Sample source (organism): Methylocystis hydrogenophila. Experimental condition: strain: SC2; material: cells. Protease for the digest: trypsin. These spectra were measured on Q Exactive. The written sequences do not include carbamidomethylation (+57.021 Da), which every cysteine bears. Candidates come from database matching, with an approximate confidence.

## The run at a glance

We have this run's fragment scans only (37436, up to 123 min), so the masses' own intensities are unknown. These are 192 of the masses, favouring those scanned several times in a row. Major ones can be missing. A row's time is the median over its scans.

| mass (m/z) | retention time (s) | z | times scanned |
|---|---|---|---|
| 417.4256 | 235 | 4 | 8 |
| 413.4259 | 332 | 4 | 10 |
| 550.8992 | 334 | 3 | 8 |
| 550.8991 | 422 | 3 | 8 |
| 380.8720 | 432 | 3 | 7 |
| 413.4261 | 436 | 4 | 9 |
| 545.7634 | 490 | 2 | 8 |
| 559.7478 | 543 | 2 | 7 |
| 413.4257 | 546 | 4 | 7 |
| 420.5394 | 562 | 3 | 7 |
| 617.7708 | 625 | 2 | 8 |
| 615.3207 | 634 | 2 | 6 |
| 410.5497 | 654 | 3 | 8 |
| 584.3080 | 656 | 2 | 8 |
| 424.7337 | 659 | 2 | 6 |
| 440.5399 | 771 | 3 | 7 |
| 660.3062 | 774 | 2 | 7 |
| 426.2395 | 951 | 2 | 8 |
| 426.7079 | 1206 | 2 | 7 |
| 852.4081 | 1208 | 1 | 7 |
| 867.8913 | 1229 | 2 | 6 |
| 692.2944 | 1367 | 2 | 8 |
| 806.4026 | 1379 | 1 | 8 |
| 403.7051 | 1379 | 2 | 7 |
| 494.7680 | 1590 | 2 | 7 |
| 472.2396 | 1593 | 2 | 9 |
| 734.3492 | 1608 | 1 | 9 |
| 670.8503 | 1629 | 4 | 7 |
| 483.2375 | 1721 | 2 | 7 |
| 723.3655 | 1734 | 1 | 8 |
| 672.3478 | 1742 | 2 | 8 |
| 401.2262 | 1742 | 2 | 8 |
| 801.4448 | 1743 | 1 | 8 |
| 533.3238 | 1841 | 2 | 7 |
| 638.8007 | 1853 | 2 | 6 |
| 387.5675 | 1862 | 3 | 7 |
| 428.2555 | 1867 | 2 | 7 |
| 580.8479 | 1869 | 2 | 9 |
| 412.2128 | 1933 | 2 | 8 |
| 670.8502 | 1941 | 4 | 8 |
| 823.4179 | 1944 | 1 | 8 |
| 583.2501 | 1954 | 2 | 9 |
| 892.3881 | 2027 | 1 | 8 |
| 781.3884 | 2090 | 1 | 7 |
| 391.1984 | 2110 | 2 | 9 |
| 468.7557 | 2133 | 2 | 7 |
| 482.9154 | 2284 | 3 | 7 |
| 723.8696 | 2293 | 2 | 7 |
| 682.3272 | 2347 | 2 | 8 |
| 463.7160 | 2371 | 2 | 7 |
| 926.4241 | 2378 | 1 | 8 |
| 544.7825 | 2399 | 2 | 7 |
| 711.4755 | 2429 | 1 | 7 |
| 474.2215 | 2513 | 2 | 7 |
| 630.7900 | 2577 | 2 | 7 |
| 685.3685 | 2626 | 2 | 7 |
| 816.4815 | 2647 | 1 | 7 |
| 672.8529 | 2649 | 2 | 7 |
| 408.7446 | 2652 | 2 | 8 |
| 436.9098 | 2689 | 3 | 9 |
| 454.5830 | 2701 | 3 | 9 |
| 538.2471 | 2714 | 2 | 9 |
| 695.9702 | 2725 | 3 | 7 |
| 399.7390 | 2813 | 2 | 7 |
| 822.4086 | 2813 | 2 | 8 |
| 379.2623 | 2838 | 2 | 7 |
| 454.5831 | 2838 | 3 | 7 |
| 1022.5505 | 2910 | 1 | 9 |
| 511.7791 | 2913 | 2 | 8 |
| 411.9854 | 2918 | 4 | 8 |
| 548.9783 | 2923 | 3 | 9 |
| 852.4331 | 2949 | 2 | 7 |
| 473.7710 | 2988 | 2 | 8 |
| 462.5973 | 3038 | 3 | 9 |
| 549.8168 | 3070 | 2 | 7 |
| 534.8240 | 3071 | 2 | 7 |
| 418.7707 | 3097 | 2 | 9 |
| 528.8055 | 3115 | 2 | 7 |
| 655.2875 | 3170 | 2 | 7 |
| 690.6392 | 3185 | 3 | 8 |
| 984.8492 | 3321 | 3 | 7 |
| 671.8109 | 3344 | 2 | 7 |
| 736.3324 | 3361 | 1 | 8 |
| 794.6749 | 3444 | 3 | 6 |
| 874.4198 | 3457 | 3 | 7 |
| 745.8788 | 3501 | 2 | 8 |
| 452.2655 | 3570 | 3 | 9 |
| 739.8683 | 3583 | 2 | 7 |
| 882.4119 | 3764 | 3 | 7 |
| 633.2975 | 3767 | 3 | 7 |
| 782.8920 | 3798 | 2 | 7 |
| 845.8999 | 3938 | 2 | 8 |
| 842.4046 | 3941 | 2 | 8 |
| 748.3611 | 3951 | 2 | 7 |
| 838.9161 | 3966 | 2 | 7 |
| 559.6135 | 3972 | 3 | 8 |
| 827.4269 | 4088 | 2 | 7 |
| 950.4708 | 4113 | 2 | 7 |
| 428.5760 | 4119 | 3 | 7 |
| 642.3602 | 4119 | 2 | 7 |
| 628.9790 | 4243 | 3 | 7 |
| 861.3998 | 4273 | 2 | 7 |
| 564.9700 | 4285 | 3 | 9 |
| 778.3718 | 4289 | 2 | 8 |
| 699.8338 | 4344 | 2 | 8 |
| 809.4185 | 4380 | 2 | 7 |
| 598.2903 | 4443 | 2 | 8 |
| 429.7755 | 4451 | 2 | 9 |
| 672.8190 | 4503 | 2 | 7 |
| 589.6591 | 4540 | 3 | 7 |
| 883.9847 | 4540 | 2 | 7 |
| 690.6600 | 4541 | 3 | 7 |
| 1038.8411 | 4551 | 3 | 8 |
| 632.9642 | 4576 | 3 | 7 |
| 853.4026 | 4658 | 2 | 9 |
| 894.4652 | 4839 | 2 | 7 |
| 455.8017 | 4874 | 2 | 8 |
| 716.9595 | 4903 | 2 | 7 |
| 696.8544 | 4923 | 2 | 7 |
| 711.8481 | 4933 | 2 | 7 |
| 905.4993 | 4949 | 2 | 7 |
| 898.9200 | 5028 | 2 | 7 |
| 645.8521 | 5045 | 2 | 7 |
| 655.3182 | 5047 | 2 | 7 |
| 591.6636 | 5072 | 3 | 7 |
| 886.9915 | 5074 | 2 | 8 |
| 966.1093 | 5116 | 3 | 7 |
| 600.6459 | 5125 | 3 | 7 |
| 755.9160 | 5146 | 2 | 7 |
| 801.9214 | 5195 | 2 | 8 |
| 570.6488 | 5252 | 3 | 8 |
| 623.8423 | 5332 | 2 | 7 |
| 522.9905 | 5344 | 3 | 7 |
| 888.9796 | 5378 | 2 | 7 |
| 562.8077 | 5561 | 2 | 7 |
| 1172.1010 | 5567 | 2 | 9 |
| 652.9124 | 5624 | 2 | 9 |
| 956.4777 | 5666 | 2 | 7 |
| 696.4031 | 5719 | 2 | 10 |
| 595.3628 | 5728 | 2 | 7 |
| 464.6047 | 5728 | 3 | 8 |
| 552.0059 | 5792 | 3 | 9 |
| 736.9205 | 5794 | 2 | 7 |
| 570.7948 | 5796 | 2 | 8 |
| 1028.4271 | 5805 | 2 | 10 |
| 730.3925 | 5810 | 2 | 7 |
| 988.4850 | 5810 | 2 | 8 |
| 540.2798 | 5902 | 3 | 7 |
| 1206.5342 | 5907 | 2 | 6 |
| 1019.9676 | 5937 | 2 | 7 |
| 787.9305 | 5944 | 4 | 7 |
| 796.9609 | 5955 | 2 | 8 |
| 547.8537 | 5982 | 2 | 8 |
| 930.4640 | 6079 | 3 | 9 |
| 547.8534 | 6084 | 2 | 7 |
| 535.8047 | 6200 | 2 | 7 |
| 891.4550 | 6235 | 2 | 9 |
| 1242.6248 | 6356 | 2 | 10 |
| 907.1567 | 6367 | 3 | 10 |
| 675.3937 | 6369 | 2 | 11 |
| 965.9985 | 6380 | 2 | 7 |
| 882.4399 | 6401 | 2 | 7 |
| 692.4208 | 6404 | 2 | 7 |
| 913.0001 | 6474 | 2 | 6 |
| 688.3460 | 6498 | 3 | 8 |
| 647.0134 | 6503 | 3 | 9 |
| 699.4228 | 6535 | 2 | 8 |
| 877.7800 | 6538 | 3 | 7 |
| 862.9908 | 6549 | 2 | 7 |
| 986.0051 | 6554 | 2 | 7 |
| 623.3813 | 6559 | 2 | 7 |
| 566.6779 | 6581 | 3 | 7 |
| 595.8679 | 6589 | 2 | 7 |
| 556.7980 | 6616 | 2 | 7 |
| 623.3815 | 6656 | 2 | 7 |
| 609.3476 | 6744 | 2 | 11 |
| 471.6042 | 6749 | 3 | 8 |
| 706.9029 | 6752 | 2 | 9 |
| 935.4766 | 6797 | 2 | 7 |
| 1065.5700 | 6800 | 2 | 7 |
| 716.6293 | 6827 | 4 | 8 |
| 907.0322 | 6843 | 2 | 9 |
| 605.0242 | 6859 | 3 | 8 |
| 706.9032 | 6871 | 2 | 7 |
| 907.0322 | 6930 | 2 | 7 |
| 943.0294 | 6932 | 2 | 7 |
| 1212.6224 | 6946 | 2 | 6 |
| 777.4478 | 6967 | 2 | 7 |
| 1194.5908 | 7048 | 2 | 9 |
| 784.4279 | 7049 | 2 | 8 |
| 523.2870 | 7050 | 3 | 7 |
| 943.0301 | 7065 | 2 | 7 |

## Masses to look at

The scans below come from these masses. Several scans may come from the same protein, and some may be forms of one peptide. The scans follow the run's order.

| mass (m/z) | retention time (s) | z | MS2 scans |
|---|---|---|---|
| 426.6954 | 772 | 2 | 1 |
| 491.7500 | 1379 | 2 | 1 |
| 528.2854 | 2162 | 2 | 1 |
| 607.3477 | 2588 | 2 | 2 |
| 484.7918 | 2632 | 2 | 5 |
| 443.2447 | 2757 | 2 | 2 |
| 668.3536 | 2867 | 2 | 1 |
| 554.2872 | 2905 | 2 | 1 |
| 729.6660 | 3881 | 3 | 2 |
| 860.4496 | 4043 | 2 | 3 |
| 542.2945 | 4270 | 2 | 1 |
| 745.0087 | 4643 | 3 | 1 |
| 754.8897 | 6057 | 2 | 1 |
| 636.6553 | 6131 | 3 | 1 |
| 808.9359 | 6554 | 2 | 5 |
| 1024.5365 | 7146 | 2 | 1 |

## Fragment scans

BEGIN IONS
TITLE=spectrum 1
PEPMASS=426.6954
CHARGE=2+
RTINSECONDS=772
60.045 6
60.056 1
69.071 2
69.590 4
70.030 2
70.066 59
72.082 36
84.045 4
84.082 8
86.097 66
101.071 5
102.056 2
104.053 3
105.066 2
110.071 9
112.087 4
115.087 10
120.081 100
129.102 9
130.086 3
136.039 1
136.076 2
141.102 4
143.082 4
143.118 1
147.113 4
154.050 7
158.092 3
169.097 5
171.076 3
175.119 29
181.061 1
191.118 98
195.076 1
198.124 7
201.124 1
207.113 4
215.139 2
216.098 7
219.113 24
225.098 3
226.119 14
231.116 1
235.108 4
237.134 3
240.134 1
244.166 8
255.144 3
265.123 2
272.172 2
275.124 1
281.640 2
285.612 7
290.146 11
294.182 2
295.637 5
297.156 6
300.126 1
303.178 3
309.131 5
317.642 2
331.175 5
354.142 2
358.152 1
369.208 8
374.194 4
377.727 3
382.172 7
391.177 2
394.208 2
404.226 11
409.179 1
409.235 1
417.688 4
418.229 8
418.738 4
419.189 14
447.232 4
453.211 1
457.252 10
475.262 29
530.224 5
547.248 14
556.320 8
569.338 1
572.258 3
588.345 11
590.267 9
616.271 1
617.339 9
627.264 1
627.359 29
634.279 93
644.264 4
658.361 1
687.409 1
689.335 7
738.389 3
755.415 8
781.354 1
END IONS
What it could be:
  AFSQEDR (confidence 0.99)
Protein: Helicase (F7D13_09115, A0ABX6EL70, Methylocystis rosea)
Fragment assignments: 60.045 (immonium S); 84.045 (immonium E-H2O); 101.071 (immonium Q); 102.056 (immonium E); 112.087 (immonium R-NH3); 120.081 (immonium F); 158.092 (y1-NH3); 175.119 (y1); 191.118 (a2); 207.113 (internal-FS-CO); 216.098 (internal-SQ); 219.113 (b2); 235.108 (internal-FS); 265.123 (y4-H2O++); 290.146 (y2); 309.131 (y5-NH3++); 317.642 (y5++); 382.172 (y6-H2O++); 391.177 (y6++); 417.688 (prec-H2O++); 419.189 (y3); 530.224 (y4-NH3); 547.248 (y4); 616.271 (y5-H2O); 634.279 (y5); 781.354 (y6)
Likely co-fragmented peptide: VHHSEVIATQR (3+), giving 237.134 (b2); 303.178 (y2); 374.194 (b3); 404.226 (y3); 475.262 (y4); 588.345 (y5); 590.267 (b5); 689.335 (b6)

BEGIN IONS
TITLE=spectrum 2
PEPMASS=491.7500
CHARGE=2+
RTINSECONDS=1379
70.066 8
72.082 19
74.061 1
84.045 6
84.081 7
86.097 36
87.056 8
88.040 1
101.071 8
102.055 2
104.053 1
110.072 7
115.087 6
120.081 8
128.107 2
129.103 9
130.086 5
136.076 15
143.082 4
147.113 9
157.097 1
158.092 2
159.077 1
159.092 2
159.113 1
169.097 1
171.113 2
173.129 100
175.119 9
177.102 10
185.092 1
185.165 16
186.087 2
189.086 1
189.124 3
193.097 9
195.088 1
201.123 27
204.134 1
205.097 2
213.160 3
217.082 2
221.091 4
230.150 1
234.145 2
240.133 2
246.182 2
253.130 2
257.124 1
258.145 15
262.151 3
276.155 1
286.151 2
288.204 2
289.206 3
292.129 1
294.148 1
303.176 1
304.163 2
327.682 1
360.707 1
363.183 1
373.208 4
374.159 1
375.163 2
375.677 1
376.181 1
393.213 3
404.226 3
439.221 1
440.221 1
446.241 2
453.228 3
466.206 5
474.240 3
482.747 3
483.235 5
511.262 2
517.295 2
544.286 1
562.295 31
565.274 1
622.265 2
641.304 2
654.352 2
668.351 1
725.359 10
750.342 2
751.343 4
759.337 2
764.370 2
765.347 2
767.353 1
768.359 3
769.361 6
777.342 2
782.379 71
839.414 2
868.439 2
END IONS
What it could be:
  SLGYASTQR (confidence 0.99)
Protein: Helicase (F7D13_09115, A0ABX6EL70, Methylocystis rosea)
Fragment assignments: 74.061 (immonium T); 84.045 (immonium Q-NH3); 86.097 (immonium L/I); 101.071 (immonium Q); 136.076 (immonium Y); 158.092 (y1-NH3); 159.077 (internal-AS); 171.113 (internal-LG); 173.129 (a2); 175.119 (y1); 189.086 (internal-ST); 193.097 (internal-GY-CO); 201.123 (b2); 221.091 (internal-GY); 230.150 (a3); 240.133 (b3-H2O); 258.145 (b3); 286.151 (y2-NH3); 292.129 (internal-GYA); 303.176 (y2); 363.183 (y6++); 404.226 (y3); 474.240 (b5-H2O); 482.747 (prec-H2O++); 483.235 (prec-NH3++); 544.286 (y5-H2O); 562.295 (y5); 725.359 (y6); 764.370 (y7-H2O); 765.347 (y7-NH3); 782.379 (y7)

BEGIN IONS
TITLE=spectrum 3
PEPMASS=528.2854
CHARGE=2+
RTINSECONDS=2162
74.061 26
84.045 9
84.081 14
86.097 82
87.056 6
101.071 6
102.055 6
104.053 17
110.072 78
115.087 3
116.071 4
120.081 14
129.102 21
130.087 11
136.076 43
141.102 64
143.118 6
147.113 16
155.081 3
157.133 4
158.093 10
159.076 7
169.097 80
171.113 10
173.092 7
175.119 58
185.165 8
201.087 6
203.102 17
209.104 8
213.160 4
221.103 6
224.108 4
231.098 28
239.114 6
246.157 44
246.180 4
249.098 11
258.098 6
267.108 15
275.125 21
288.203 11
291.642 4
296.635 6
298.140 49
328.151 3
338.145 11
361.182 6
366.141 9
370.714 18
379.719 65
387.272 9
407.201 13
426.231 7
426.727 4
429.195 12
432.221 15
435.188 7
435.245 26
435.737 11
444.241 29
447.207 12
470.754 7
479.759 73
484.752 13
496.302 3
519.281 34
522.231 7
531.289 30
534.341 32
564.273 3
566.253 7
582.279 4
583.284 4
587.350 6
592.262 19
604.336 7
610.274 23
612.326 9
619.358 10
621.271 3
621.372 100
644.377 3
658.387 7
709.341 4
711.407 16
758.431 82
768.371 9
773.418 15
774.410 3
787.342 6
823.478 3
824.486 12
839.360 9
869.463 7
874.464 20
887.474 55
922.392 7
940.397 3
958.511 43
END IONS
What it could be:
  PAEHSFVLR (confidence 0.99)
Protein: ParA family protein (EHO51_09715, A0A3G8M5X7, Methylocystis rosea)
Fragment assignments: 84.045 (immonium E-H2O); 86.097 (immonium L/I); 102.055 (immonium E); 110.072 (immonium H); 120.081 (immonium F); 141.102 (a2); 158.093 (y1-NH3); 169.097 (b2); 173.092 (internal-AE-CO); 175.119 (y1); 185.165 (internal-VL-CO); 201.087 (internal-AE); 213.160 (internal-VL); 239.114 (internal-EH-CO); 249.098 (internal-EH-H2O); 267.108 (internal-EH); 288.203 (y2); 298.140 (b3); 338.145 (internal-AEH); 370.714 (y6-H2O++); 379.719 (y6++); 387.272 (y3); 432.221 (b8-H2O++); 444.241 (y7++); 470.754 (y8-H2O++); 479.759 (y8++); 519.281 (prec-H2O++); 522.231 (b5); 534.341 (y4); 621.372 (y5); 758.431 (y6); 768.371 (b7); 869.463 (y7-H2O); 887.474 (y7); 958.511 (y8)

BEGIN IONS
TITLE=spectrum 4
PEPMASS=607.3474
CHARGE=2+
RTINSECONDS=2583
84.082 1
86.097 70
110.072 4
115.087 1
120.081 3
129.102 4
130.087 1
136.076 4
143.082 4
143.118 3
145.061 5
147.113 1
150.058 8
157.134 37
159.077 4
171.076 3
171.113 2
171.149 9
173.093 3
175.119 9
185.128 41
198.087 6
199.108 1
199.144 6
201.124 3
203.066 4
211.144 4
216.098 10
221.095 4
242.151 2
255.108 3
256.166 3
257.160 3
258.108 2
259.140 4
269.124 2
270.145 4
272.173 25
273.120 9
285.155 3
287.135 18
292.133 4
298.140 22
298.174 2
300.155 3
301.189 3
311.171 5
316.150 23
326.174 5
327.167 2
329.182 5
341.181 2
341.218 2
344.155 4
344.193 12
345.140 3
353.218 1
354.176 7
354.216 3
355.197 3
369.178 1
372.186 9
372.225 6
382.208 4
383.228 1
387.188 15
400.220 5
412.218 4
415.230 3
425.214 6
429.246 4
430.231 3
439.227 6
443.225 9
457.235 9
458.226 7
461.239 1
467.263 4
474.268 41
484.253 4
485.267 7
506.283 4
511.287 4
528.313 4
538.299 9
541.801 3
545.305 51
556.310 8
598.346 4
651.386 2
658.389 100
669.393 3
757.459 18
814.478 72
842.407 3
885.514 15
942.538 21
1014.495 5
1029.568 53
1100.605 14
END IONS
What it could be:
  IASGAGVLAPTTR (confidence 0.99)
Protein: Helicase (F7D13_09115, A0ABX6EL70, Methylocystis rosea)
Fragment assignments: 86.097 (immonium L/I); 145.061 (internal-SG); 157.134 (a2); 159.077 (internal-AS); 171.113 (internal-PT-CO); 175.119 (y1); 185.128 (b2); 198.087 (internal-ASG-H2O); 199.108 (internal-PT); 216.098 (internal-ASG); 259.140 (y2-NH3); 270.145 (internal-APT); 273.120 (internal-SGAG); 285.155 (internal-GAGV); 287.135 (internal-ASGA); 300.155 (internal-PTT); 301.189 (a4); 311.171 (b4-H2O); 329.182 (b4); 341.218 (internal-AGVL); 372.225 (a5); 382.208 (b5-H2O); 383.228 (internal-LAPT); 400.220 (b5); 439.227 (b6-H2O); 474.268 (y4); 506.283 (y11-H2O++); 528.313 (a7); 538.299 (b7-H2O); 541.801 (y12-H2O++); 545.305 (y5); 556.310 (b7); 598.346 (prec-H2O++); 651.386 (b8-H2O); 658.389 (y6); 669.393 (b8); 757.459 (y7); 814.478 (y8); 885.514 (y9); 942.538 (y10); 1029.568 (y11); 1100.605 (y12)

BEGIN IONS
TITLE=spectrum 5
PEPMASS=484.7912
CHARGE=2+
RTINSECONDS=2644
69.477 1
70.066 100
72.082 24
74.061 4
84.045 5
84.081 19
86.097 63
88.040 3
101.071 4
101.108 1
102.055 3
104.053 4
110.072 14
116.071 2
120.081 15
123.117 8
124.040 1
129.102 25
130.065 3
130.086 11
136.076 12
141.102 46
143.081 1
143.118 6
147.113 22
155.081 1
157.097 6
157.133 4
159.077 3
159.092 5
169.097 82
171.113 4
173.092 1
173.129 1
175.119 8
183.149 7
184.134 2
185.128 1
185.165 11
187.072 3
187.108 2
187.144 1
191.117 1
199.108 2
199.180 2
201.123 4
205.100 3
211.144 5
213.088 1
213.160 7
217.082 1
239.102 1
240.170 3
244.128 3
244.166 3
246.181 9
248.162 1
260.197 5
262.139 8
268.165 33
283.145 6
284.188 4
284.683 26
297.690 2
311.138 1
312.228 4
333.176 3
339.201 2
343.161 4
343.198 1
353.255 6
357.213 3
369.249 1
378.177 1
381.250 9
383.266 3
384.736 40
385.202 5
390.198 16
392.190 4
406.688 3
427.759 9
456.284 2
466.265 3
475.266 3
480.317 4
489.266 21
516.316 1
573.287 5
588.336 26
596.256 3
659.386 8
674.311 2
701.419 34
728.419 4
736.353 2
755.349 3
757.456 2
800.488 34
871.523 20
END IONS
What it could be:
  PAVIVVGADK (confidence 0.99)
Protein: ParA family protein (EHO51_09715, A0A3G8M5X7, Methylocystis rosea)
Fragment assignments: 70.066 (immonium P); 72.082 (immonium V); 84.081 (immonium K-NH3); 86.097 (immonium L/I); 88.040 (immonium D); 101.108 (immonium K); 129.102 (y1-H2O); 130.086 (y1-NH3); 141.102 (a2); 143.118 (internal-AV-CO); 147.113 (y1); 157.097 (internal-VG); 159.077 (internal-AD-CO); 169.097 (b2); 171.113 (internal-AV); 185.165 (internal-VI-CO); 187.072 (internal-AD); 213.160 (internal-VI); 240.170 (a3); 244.128 (y2-H2O); 262.139 (y2); 268.165 (b3); 312.228 (internal-VIV); 333.176 (y3); 343.161 (internal-VGAD); 353.255 (a4); 369.249 (internal-IVVG); 381.250 (b4); 383.266 (internal-AVIV); 390.198 (y4); 480.317 (b5); 489.266 (y5); 588.336 (y6); 701.419 (y7); 800.488 (y8); 871.523 (y9)

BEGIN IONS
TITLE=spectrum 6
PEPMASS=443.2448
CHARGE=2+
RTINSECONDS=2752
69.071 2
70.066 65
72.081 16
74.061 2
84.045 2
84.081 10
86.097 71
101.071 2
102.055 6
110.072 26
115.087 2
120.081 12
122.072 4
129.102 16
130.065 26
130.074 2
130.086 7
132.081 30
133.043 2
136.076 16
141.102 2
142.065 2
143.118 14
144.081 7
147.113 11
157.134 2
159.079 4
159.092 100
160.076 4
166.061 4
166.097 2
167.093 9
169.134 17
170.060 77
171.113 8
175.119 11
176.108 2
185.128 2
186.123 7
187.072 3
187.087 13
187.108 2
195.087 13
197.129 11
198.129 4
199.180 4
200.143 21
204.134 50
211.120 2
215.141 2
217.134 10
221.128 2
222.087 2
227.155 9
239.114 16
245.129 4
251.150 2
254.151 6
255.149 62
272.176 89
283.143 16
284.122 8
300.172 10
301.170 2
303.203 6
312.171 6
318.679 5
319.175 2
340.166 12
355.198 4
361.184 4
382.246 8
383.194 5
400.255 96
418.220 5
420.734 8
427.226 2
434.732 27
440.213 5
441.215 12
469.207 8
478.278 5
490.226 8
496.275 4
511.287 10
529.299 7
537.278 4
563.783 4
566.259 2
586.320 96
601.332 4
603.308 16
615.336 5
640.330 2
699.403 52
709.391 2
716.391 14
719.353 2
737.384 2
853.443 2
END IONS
What it could be:
  WLGEPVGK (confidence 0.99)
Protein: Helicase (F7D13_09115, A0ABX6EL70, Methylocystis rosea)
Fragment assignments: 70.066 (immonium P); 72.081 (immonium V); 84.045 (immonium E-H2O); 84.081 (immonium K-NH3); 86.097 (immonium L/I); 102.055 (immonium E); 129.102 (y1-H2O); 130.086 (y1-NH3); 143.118 (internal-LG-CO); 147.113 (y1); 159.092 (immonium W); 169.134 (internal-PV-CO); 171.113 (internal-LG); 186.123 (y2-H2O); 187.072 (internal-GE); 187.108 (y2-NH3); 197.129 (internal-PV); 204.134 (y2); 254.151 (internal-PVG); 272.176 (a2); 284.122 (internal-GEP); 300.172 (b2); 303.203 (y3); 382.246 (y4-H2O); 383.194 (internal-GEPV); 400.255 (y4); 434.732 (prec-NH3++); 511.287 (y5-H2O); 529.299 (y5); 586.320 (y6); 699.403 (y7)

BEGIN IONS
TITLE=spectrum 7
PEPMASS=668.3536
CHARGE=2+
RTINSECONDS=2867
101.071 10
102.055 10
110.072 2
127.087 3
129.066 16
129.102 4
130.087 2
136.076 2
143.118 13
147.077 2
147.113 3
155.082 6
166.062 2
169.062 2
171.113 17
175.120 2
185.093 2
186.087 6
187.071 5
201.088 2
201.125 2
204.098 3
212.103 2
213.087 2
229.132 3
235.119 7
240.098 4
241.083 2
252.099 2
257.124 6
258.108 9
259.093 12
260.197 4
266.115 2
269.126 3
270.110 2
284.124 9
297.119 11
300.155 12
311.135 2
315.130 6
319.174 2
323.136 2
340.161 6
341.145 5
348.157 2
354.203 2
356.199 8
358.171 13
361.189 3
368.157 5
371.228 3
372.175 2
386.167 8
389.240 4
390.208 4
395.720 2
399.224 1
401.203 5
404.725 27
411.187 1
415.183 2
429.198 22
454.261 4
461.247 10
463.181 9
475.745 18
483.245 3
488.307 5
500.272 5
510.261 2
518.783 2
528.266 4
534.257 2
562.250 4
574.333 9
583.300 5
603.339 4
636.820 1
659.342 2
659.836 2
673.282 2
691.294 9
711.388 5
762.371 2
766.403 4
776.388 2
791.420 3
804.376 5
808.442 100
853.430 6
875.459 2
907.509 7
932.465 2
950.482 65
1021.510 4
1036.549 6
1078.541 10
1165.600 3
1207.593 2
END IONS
What it could be:
  GLEEVPHLAASGR (confidence 0.99)
Protein: Helicase (F7D13_09115, A0ABX6EL70, Methylocystis rosea)
Fragment assignments: 102.055 (immonium E); 110.072 (immonium H); 143.118 (a2); 171.113 (b2); 175.120 (y1); 235.119 (internal-PH); 241.083 (internal-EE-H2O); 259.093 (internal-EE); 300.155 (b3); 319.174 (y3); 356.199 (y7++); 372.175 (internal-LEE); 390.208 (y4); 395.720 (y8-H2O++); 401.203 (a4); 404.725 (y8++); 411.187 (b4-H2O); 429.198 (b4); 454.261 (y9++); 461.247 (y5); 500.272 (b10-H2O++); 510.261 (b5-H2O); 518.783 (y10++); 528.266 (b5); 574.333 (y6); 583.300 (y11++); 659.342 (prec-H2O++); 659.836 (prec-NH3++); 711.388 (y7); 762.371 (b7); 791.420 (y8-NH3); 808.442 (y8); 875.459 (b8); 907.509 (y9); 1036.549 (y10); 1165.600 (y11)

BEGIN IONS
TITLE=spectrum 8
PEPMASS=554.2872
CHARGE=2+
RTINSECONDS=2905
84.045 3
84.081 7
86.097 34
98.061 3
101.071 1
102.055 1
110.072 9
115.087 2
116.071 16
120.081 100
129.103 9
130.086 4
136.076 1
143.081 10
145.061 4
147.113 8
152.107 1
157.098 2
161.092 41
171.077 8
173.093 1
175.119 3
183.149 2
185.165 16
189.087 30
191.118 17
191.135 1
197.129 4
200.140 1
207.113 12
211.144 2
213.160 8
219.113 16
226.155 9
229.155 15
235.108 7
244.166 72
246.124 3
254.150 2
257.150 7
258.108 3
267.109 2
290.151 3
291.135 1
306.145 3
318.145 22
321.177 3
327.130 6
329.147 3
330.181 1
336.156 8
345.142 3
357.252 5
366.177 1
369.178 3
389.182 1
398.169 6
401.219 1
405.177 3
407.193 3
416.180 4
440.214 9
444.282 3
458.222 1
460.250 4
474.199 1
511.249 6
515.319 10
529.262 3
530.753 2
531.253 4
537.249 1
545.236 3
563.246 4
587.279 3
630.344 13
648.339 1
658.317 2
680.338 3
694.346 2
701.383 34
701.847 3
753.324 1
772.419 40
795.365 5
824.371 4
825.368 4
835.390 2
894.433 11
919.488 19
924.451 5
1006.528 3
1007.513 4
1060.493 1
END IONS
What it could be:
  TSFAADASIPK (confidence 0.99)
Protein: Helicase (F7D13_09115, A0ABX6EL70, Methylocystis rosea)
Fragment assignments: 84.081 (immonium K-NH3); 86.097 (immonium L/I); 115.087 (internal-AA-CO); 120.081 (immonium F); 129.103 (y1-H2O); 130.086 (y1-NH3); 143.081 (internal-AA); 147.113 (y1); 161.092 (a2); 171.077 (b2-H2O); 183.149 (internal-IP-CO); 189.087 (b2); 191.118 (internal-FA-CO); 207.113 (internal-SF-CO); 211.144 (internal-IP); 219.113 (internal-FA); 226.155 (y2-H2O); 235.108 (internal-SF); 244.166 (y2); 258.108 (internal-AAD); 290.151 (internal-FAA); 306.145 (internal-SFA); 318.145 (b3-H2O); 329.147 (internal-AADA); 336.156 (b3); 345.142 (internal-ADAS); 357.252 (y3); 389.182 (b4-H2O); 405.177 (internal-FAAD); 407.193 (b4); 444.282 (y4); 460.250 (y9++); 515.319 (y5); 630.344 (y6); 701.383 (y7); 772.419 (y8); 919.488 (y9); 1006.528 (y10)

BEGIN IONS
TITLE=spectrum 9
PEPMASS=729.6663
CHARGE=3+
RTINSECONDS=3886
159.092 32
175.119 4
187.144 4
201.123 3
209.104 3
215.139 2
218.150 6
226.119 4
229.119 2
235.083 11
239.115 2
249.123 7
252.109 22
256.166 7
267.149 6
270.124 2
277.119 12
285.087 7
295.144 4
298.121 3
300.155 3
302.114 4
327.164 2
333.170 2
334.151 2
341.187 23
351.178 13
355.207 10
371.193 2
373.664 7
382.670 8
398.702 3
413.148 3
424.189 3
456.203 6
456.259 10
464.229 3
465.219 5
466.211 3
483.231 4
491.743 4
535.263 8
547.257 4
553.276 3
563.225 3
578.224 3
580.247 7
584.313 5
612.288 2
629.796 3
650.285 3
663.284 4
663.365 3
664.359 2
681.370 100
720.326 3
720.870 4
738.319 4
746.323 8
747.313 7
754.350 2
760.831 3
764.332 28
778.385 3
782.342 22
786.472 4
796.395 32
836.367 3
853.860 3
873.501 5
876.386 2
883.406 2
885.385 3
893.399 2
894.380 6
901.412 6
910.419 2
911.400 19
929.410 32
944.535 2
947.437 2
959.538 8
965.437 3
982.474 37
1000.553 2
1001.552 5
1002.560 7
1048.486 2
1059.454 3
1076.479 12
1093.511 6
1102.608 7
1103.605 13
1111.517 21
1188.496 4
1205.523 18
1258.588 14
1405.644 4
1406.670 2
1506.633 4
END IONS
What it could be:
  NHVNDTTFFEWDPQTHAK (confidence 0.99)
Protein: ParA family protein (EHO51_09715, A0A3G8M5X7, Methylocystis rosea)
Fragment assignments: 159.092 (immonium W); 201.123 (y2-NH3); 209.104 (internal-HA); 218.150 (y2); 226.119 (internal-PQ); 235.083 (b2-NH3); 239.115 (internal-TH); 249.123 (internal-TF); 252.109 (b2); 267.149 (internal-FF-CO); 277.119 (internal-FE); 295.144 (internal-FF); 302.114 (internal-WD); 327.164 (internal-PQT); 333.170 (b3-H2O); 334.151 (b3-NH3); 341.187 (y6++); 351.178 (b3); 355.207 (y3); 382.670 (b7-H2O++); 398.702 (y7++); 424.189 (internal-FFE); 456.203 (b8-H2O++); 456.259 (y4); 465.219 (b4); 483.231 (y8-NH3++); 491.743 (y8++); 535.263 (internal-PQTHA); 547.257 (y9-H2O++); 563.225 (b5-NH3); 578.224 (internal-FEWD); 580.247 (b5); 584.313 (y5); 629.796 (y10++); 663.284 (b6-H2O); 681.370 (y6); 754.350 (a7); 764.332 (b7-H2O); 778.385 (y7-H2O); 782.342 (b7); 796.395 (y7); 901.412 (a8); 911.400 (b8-H2O); 929.410 (b8); 982.474 (y8); 1048.486 (a9); 1059.454 (b9-NH3); 1076.479 (b9); 1093.511 (y9-H2O); 1111.517 (y9); 1188.496 (b10-NH3); 1205.523 (b10); 1258.588 (y10); 1405.644 (y11); 1506.633 (b12)

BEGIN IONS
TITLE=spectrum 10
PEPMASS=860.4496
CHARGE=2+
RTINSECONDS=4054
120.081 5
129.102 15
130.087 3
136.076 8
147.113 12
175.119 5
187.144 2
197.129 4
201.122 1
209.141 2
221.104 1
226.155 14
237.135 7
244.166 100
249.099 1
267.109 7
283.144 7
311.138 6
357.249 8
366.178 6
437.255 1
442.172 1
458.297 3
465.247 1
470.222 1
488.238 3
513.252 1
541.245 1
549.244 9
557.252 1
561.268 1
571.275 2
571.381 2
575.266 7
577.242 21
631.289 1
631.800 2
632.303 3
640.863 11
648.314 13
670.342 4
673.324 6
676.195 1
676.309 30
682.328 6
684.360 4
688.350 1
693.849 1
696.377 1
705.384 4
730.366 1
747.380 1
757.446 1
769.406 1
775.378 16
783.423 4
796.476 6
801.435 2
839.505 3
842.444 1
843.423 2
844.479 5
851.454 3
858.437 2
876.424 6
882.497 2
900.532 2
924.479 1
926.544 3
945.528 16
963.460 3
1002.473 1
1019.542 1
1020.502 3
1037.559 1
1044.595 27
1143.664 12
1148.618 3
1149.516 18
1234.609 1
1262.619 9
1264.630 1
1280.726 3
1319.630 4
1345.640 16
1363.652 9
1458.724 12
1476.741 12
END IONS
What it could be:
  YFEHVVTSGEITIPK (confidence 0.99)
Protein: ParA family protein (EHO51_09715, A0A3G8M5X7, Methylocystis rosea)
Fragment assignments: 120.081 (immonium F); 129.102 (y1-H2O); 130.087 (y1-NH3); 136.076 (immonium Y); 147.113 (y1); 201.122 (internal-VT); 209.141 (internal-HV-CO); 226.155 (y2-H2O); 237.135 (internal-HV); 244.166 (y2); 249.099 (internal-EH-H2O); 267.109 (internal-EH); 283.144 (a2); 311.138 (b2); 357.249 (y3); 366.178 (internal-EHV); 458.297 (y4); 465.247 (internal-EHVV); 549.244 (a4); 571.381 (y5); 575.266 (b10++); 577.242 (b4); 631.800 (b11++); 640.863 (y12++); 648.314 (a5); 673.324 (b12-H2O++); 676.309 (b5); 682.328 (b12++); 696.377 (y13-H2O++); 705.384 (y13++); 747.380 (a6); 757.446 (y7); 775.378 (b6); 844.479 (y8); 851.454 (prec-H2O++); 876.424 (b7); 945.528 (y9); 963.460 (b8); 1002.473 (b9-H2O); 1044.595 (y10); 1143.664 (y11); 1149.516 (b10); 1234.609 (a11); 1262.619 (b11); 1280.726 (y12); 1345.640 (b12-H2O); 1363.652 (b12); 1458.724 (b13-H2O); 1476.741 (b13)

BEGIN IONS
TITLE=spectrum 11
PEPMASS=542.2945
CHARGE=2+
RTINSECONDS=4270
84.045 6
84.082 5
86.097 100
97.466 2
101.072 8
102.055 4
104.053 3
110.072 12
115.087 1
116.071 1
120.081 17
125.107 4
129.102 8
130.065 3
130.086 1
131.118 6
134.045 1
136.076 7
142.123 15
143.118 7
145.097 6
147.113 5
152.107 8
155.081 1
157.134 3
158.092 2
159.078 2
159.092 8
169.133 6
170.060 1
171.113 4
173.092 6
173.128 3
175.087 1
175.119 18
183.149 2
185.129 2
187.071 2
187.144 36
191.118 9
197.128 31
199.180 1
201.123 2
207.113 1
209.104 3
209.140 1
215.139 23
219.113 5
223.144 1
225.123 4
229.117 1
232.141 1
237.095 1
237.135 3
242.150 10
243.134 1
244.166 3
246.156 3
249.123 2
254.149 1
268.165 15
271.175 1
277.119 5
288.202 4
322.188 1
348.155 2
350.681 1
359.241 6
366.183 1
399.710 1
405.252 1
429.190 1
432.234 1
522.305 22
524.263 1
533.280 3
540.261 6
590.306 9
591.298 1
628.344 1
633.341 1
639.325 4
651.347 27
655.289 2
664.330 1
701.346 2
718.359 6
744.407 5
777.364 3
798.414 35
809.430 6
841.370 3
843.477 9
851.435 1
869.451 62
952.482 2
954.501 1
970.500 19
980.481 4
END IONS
What it could be:
  LTAFEYALR (confidence 0.99)
Protein: Pyruvoyl-dependent arginine decarboxylase AaxB (EHO51_11960, A0A3G8M6L2, Methylocystis rosea)
Fragment assignments: 84.045 (immonium E-H2O); 86.097 (immonium L/I); 102.055 (immonium E); 120.081 (immonium F); 136.076 (immonium Y); 145.097 (internal-TA-CO); 155.081 (internal-TA-H2O); 157.134 (internal-AL-CO); 158.092 (y1-NH3); 173.092 (internal-TA); 175.119 (y1); 185.129 (internal-AL); 187.144 (a2); 191.118 (internal-AF-CO); 197.128 (b2-H2O); 215.139 (b2); 219.113 (internal-AF); 249.123 (internal-FE-CO); 268.165 (b3-H2O); 271.175 (y2-NH3); 277.119 (internal-FE); 288.202 (y2); 348.155 (internal-AFE); 359.241 (y3); 399.710 (y6++); 522.305 (y4); 633.341 (y5-H2O); 651.347 (y5); 798.414 (y6); 851.435 (y7-H2O); 869.451 (y7); 952.482 (y8-H2O); 970.500 (y8)

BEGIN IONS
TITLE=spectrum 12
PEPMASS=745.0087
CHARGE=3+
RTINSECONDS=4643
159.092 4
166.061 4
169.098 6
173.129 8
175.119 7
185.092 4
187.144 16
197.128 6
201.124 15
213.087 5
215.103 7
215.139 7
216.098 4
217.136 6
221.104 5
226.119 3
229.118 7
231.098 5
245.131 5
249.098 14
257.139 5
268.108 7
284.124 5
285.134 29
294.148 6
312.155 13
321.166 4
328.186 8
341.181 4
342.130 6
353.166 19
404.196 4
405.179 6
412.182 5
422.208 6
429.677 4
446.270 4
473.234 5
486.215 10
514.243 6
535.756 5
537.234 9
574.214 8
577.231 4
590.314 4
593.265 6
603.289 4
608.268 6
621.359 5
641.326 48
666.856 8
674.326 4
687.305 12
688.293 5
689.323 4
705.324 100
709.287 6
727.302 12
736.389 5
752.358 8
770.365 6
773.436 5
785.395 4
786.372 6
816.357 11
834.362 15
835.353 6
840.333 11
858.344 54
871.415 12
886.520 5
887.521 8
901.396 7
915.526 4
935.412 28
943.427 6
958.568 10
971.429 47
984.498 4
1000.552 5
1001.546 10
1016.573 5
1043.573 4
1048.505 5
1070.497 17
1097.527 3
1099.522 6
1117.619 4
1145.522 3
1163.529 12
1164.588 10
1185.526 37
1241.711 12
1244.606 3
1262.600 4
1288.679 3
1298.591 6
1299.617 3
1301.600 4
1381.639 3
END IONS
What it could be:
  FHPDETMIVDLTEPSDQMK (confidence 0.99)
Protein: ParA family protein (EHO51_09715, A0A3G8M5X7, Methylocystis rosea)
Fragment assignments: 185.092 (internal-PS); 187.144 (internal-LT-CO); 197.128 (internal-LT-H2O); 201.124 (internal-DL-CO); 213.087 (internal-PD); 215.103 (internal-VD); 215.139 (internal-LT); 217.136 (internal-MI-CO); 229.118 (internal-DL); 231.098 (internal-ET); 245.131 (internal-MI); 257.139 (a2); 285.134 (b2); 328.186 (internal-IVD); 342.130 (internal-PDE); 353.166 (y6++); 429.677 (b7++); 486.215 (b8++); 535.756 (b9++); 574.214 (internal-PDETM); 593.265 (b10++); 608.268 (y5); 687.305 (y6-H2O); 688.293 (y6-NH3); 705.324 (y6); 709.287 (b6-H2O); 727.302 (b6); 816.357 (y7-H2O); 834.362 (y7); 840.333 (b7-H2O); 858.344 (b7); 935.412 (y8); 943.427 (a8); 971.429 (b8); 1048.505 (y9); 1070.497 (b9); 1145.522 (y10-H2O); 1163.529 (y10); 1185.526 (b10); 1262.600 (y11); 1298.591 (b11); 1381.639 (b12-H2O)

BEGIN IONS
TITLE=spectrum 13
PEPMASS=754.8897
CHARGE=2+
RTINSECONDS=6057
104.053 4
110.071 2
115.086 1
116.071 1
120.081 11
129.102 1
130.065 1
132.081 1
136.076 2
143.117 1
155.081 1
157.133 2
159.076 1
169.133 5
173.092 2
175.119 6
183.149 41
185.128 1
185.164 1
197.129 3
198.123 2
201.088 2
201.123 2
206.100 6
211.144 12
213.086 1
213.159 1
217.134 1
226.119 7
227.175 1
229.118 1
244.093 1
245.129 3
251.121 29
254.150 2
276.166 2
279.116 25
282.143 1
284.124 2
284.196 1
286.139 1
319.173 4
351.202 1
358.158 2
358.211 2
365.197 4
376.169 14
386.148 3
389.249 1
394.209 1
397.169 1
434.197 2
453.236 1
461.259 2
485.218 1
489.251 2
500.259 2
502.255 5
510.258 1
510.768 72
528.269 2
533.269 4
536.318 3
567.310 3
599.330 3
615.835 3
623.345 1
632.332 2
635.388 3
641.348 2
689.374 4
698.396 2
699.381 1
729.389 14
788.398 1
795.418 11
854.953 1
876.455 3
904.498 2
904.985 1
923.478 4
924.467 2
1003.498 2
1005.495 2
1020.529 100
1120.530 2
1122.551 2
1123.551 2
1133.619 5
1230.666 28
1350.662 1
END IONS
What it could be:
  MFPIPQCVFLTR (confidence 0.99)
Protein: Pyruvoyl-dependent arginine decarboxylase AaxB (EHO51_11960, A0A3G8M6L2, Methylocystis rosea)
Fragment assignments: 104.053 (immonium M); 120.081 (immonium F); 175.119 (y1); 183.149 (internal-PI-CO); 198.123 (internal-PQ-CO); 211.144 (internal-PI); 217.134 (internal-FP-CO); 226.119 (internal-PQ); 245.129 (internal-FP); 251.121 (a2); 276.166 (y2); 279.116 (b2); 358.158 (b3-H2O); 358.211 (internal-FPI); 376.169 (b3); 386.148 (internal-PQC); 389.249 (y3); 453.236 (y7-H2O++); 461.259 (a4); 485.218 (internal-PQCV); 489.251 (b4); 502.255 (y8-NH3++); 510.768 (y8++); 536.318 (y4); 567.310 (y9++); 615.835 (y10++); 635.388 (y5); 689.374 (y11++); 795.418 (y6); 923.478 (y7); 1003.498 (y8-NH3); 1020.529 (y8); 1120.530 (b9); 1133.619 (y9); 1230.666 (y10)

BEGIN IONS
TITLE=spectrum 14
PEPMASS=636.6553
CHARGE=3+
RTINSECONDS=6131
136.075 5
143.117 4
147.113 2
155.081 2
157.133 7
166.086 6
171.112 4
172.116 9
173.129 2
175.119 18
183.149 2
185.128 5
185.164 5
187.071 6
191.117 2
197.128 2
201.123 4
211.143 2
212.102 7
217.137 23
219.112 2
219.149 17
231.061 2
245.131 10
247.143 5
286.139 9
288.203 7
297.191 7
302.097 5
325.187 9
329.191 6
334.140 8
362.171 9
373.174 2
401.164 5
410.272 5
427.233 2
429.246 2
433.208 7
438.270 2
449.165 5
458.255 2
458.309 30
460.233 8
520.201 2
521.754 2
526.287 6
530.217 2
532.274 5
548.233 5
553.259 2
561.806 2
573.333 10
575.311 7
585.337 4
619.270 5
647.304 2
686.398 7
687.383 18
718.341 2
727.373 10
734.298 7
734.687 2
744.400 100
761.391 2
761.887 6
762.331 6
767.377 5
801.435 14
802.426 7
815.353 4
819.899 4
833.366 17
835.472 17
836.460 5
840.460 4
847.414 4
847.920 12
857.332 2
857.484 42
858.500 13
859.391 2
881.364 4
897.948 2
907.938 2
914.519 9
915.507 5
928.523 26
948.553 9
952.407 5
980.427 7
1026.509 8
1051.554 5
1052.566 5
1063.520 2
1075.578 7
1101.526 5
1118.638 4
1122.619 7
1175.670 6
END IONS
What it could be:
  VFDAVDDAFALGNDGLIR (confidence 0.99)
Protein: Helicase (F7D13_09115, A0ABX6EL70, Methylocystis rosea)
Fragment assignments: 143.117 (internal-AV-CO); 157.133 (internal-AL-CO); 171.112 (internal-AV); 175.119 (y1); 185.128 (internal-AL); 187.071 (internal-DA); 191.117 (internal-AF-CO); 219.112 (internal-AF); 219.149 (a2); 231.061 (internal-DD); 247.143 (b2); 286.139 (internal-DAV); 288.203 (y2); 302.097 (internal-DDA); 334.140 (internal-FDA); 362.171 (b3); 401.164 (internal-DAVD); 429.246 (y8++); 433.208 (b4); 449.165 (internal-DDAF); 458.309 (y4); 532.274 (b5); 573.333 (y5); 647.304 (b6); 687.383 (y6); 727.373 (y7-NH3); 744.400 (y7); 762.331 (b7); 815.353 (b8-H2O); 833.366 (b8); 840.460 (y8-NH3); 857.484 (y8); 928.523 (y9); 980.427 (b9)

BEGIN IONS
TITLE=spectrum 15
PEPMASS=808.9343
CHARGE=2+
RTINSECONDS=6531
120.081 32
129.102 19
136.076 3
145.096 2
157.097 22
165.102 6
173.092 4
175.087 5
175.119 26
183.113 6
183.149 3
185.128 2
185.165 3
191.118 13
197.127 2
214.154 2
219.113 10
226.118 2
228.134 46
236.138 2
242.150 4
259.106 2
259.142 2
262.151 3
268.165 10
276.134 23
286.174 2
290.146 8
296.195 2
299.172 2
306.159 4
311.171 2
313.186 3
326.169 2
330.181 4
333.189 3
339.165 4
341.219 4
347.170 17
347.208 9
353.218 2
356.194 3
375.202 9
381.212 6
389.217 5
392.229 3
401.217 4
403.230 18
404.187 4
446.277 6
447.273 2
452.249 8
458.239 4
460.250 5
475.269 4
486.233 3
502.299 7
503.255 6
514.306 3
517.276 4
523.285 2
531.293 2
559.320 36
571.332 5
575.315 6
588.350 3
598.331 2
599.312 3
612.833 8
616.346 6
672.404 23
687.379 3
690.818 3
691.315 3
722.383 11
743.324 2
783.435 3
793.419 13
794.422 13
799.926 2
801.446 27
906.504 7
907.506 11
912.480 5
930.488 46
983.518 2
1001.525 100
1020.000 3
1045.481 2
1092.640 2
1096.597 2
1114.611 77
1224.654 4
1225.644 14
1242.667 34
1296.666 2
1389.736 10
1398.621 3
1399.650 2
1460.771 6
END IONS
What it could be:
  GVAFQLAEELGVLDR (confidence 0.99)
Protein: Helicase (F7D13_09115, A0ABX6EL70, Methylocystis rosea)
Fragment assignments: 120.081 (immonium F); 129.102 (a2); 157.097 (b2); 175.119 (y1); 185.128 (internal-LA); 191.118 (internal-AF-CO); 214.154 (internal-QL-CO); 219.113 (internal-AF); 228.134 (b3); 242.150 (internal-QL); 276.134 (internal-FQ); 290.146 (y2); 313.186 (internal-QLA); 347.170 (internal-AFQ); 347.208 (a4); 375.202 (b4); 389.217 (internal-FQL); 403.230 (y3); 486.233 (b5-NH3); 502.299 (y4); 559.320 (y5); 588.350 (a6); 598.331 (b6-H2O); 599.312 (b6-NH3); 612.833 (y11-H2O++); 616.346 (b6); 672.404 (y6); 687.379 (b7); 722.383 (y13-NH3++); 783.435 (y7-H2O); 799.926 (prec-H2O++); 801.446 (y7); 912.480 (y8-H2O); 930.488 (y8); 983.518 (y9-H2O); 1001.525 (y9); 1096.597 (y10-H2O); 1114.611 (y10); 1224.654 (y11-H2O); 1225.644 (y11-NH3); 1242.667 (y11); 1389.736 (y12); 1460.771 (y13)

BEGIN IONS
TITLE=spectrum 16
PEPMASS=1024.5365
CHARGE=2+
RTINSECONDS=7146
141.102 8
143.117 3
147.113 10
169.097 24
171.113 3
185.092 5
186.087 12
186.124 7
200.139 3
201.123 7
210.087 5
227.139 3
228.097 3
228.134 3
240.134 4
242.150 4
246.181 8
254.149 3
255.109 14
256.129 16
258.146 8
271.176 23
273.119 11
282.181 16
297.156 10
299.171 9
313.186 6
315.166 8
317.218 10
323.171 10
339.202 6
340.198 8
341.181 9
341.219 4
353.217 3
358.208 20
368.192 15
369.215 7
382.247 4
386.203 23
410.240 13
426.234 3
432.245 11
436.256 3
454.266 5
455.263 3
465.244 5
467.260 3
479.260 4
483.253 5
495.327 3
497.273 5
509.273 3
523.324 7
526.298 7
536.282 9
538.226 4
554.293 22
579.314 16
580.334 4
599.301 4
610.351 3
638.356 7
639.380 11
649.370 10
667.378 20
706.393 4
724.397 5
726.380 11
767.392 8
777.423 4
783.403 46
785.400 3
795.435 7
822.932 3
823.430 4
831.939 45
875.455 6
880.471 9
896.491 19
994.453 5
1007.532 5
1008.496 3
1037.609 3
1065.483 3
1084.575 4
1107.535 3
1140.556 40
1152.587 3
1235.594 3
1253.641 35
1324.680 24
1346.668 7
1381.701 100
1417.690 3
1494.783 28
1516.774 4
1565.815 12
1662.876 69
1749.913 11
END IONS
What it could be:
  AGGLSPALGALDEIGFFDAVK (confidence 0.99)
Protein: ParA family protein (EHO51_09715, A0A3G8M5X7, Methylocystis rosea)
Fragment assignments: 141.102 (internal-PA-CO); 143.117 (internal-GL-CO); 147.113 (y1); 169.097 (internal-PA); 171.113 (internal-GL); 185.092 (internal-SP); 186.087 (b3); 201.123 (internal-LS); 228.134 (internal-GGL); 240.134 (internal-GLS-H2O); 242.150 (internal-ALG); 246.181 (y2); 256.129 (internal-SPA); 258.146 (internal-GLS); 271.176 (a4); 282.181 (internal-PAL); 299.171 (b4); 313.186 (internal-ALGA); 315.166 (internal-GGLS); 317.218 (y3); 339.202 (internal-PALG); 358.208 (a5); 368.192 (b5-H2O); 369.215 (internal-LSPA); 386.203 (b5); 410.240 (internal-PALGA); 432.245 (y4); 455.263 (a6); 465.244 (b6-H2O); 483.253 (b6); 523.324 (internal-PALGAL); 526.298 (a7); 536.282 (b7-H2O); 554.293 (b7); 579.314 (y5); 639.380 (a8); 649.370 (b8-H2O); 667.378 (b8); 706.393 (b9-H2O); 724.397 (b9); 726.380 (y6); 777.423 (b10-H2O); 783.403 (y7); 795.435 (b10); 822.932 (y16-H2O++); 823.430 (y16-NH3++); 831.939 (y16++); 875.455 (y17++); 896.491 (y8); 1008.496 (y9-NH3); 1140.556 (y10); 1152.587 (b13); 1253.641 (y11); 1324.680 (y12); 1381.701 (y13); 1494.783 (y14); 1565.815 (y15); 1662.876 (y16); 1749.913 (y17)

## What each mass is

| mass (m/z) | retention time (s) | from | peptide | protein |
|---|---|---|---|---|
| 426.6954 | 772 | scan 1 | AFSQEDR | Helicase (A0ABX6EL70) |
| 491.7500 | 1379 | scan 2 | SLGYASTQR | Helicase (A0ABX6EL70) |
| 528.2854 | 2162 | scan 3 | PAEHSFVLR | ParA family protein (A0A3G8M5X7) |
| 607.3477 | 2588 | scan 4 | IASGAGVLAPTTR | Helicase (A0ABX6EL70) |
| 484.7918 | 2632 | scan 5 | PAVIVVGADK | ParA family protein (A0A3G8M5X7) |
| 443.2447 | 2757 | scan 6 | WLGEPVGK | Helicase (A0ABX6EL70) |
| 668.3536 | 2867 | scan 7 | GLEEVPHLAASGR | Helicase (A0ABX6EL70) |
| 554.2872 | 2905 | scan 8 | TSFAADASIPK | Helicase (A0ABX6EL70) |
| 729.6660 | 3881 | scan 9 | NHVNDTTFFEWDPQTHAK | ParA family protein (A0A3G8M5X7) |
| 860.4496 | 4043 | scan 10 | YFEHVVTSGEITIPK | ParA family protein (A0A3G8M5X7) |
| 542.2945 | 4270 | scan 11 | LTAFEYALR | Pyruvoyl-dependent arginine decarboxylase AaxB (A0A3G8M6L2) |
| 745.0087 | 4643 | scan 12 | FHPDETMIVDLTEPSDQMK | ParA family protein (A0A3G8M5X7) |
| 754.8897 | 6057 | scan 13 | MFPIPQCVFLTR | Pyruvoyl-dependent arginine decarboxylase AaxB (A0A3G8M6L2) |
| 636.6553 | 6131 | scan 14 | VFDAVDDAFALGNDGLIR | Helicase (A0ABX6EL70) |
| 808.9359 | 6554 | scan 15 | GVAFQLAEELGVLDR | Helicase (A0ABX6EL70) |
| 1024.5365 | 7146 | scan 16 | AGGLSPALGALDEIGFFDAVK | ParA family protein (A0A3G8M5X7) |

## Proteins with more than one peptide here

- Scans 1, 2, 4, 6, 7, 8, 14 and 15: 8 peptides of Helicase (F7D13_09115, A0ABX6EL70, Methylocystis rosea). These scans cover residues 558-596, 645-659, 668-674, 719-742 and 818-826 of its 1055 residues.
- Scans 3, 5, 9, 10, 12 and 16: 6 peptides of ParA family protein (EHO51_09715, A0A3G8M5X7, Methylocystis rosea). These scans cover residues 38-47, 85-103, 122-142, 181-213 and 242-250 of its 278 residues.
- Scans 11 and 13: 2 peptides of Pyruvoyl-dependent arginine decarboxylase AaxB (EHO51_11960, A0A3G8M6L2, Methylocystis rosea). These scans cover residues 1-12 and 21-29 of its 189 residues.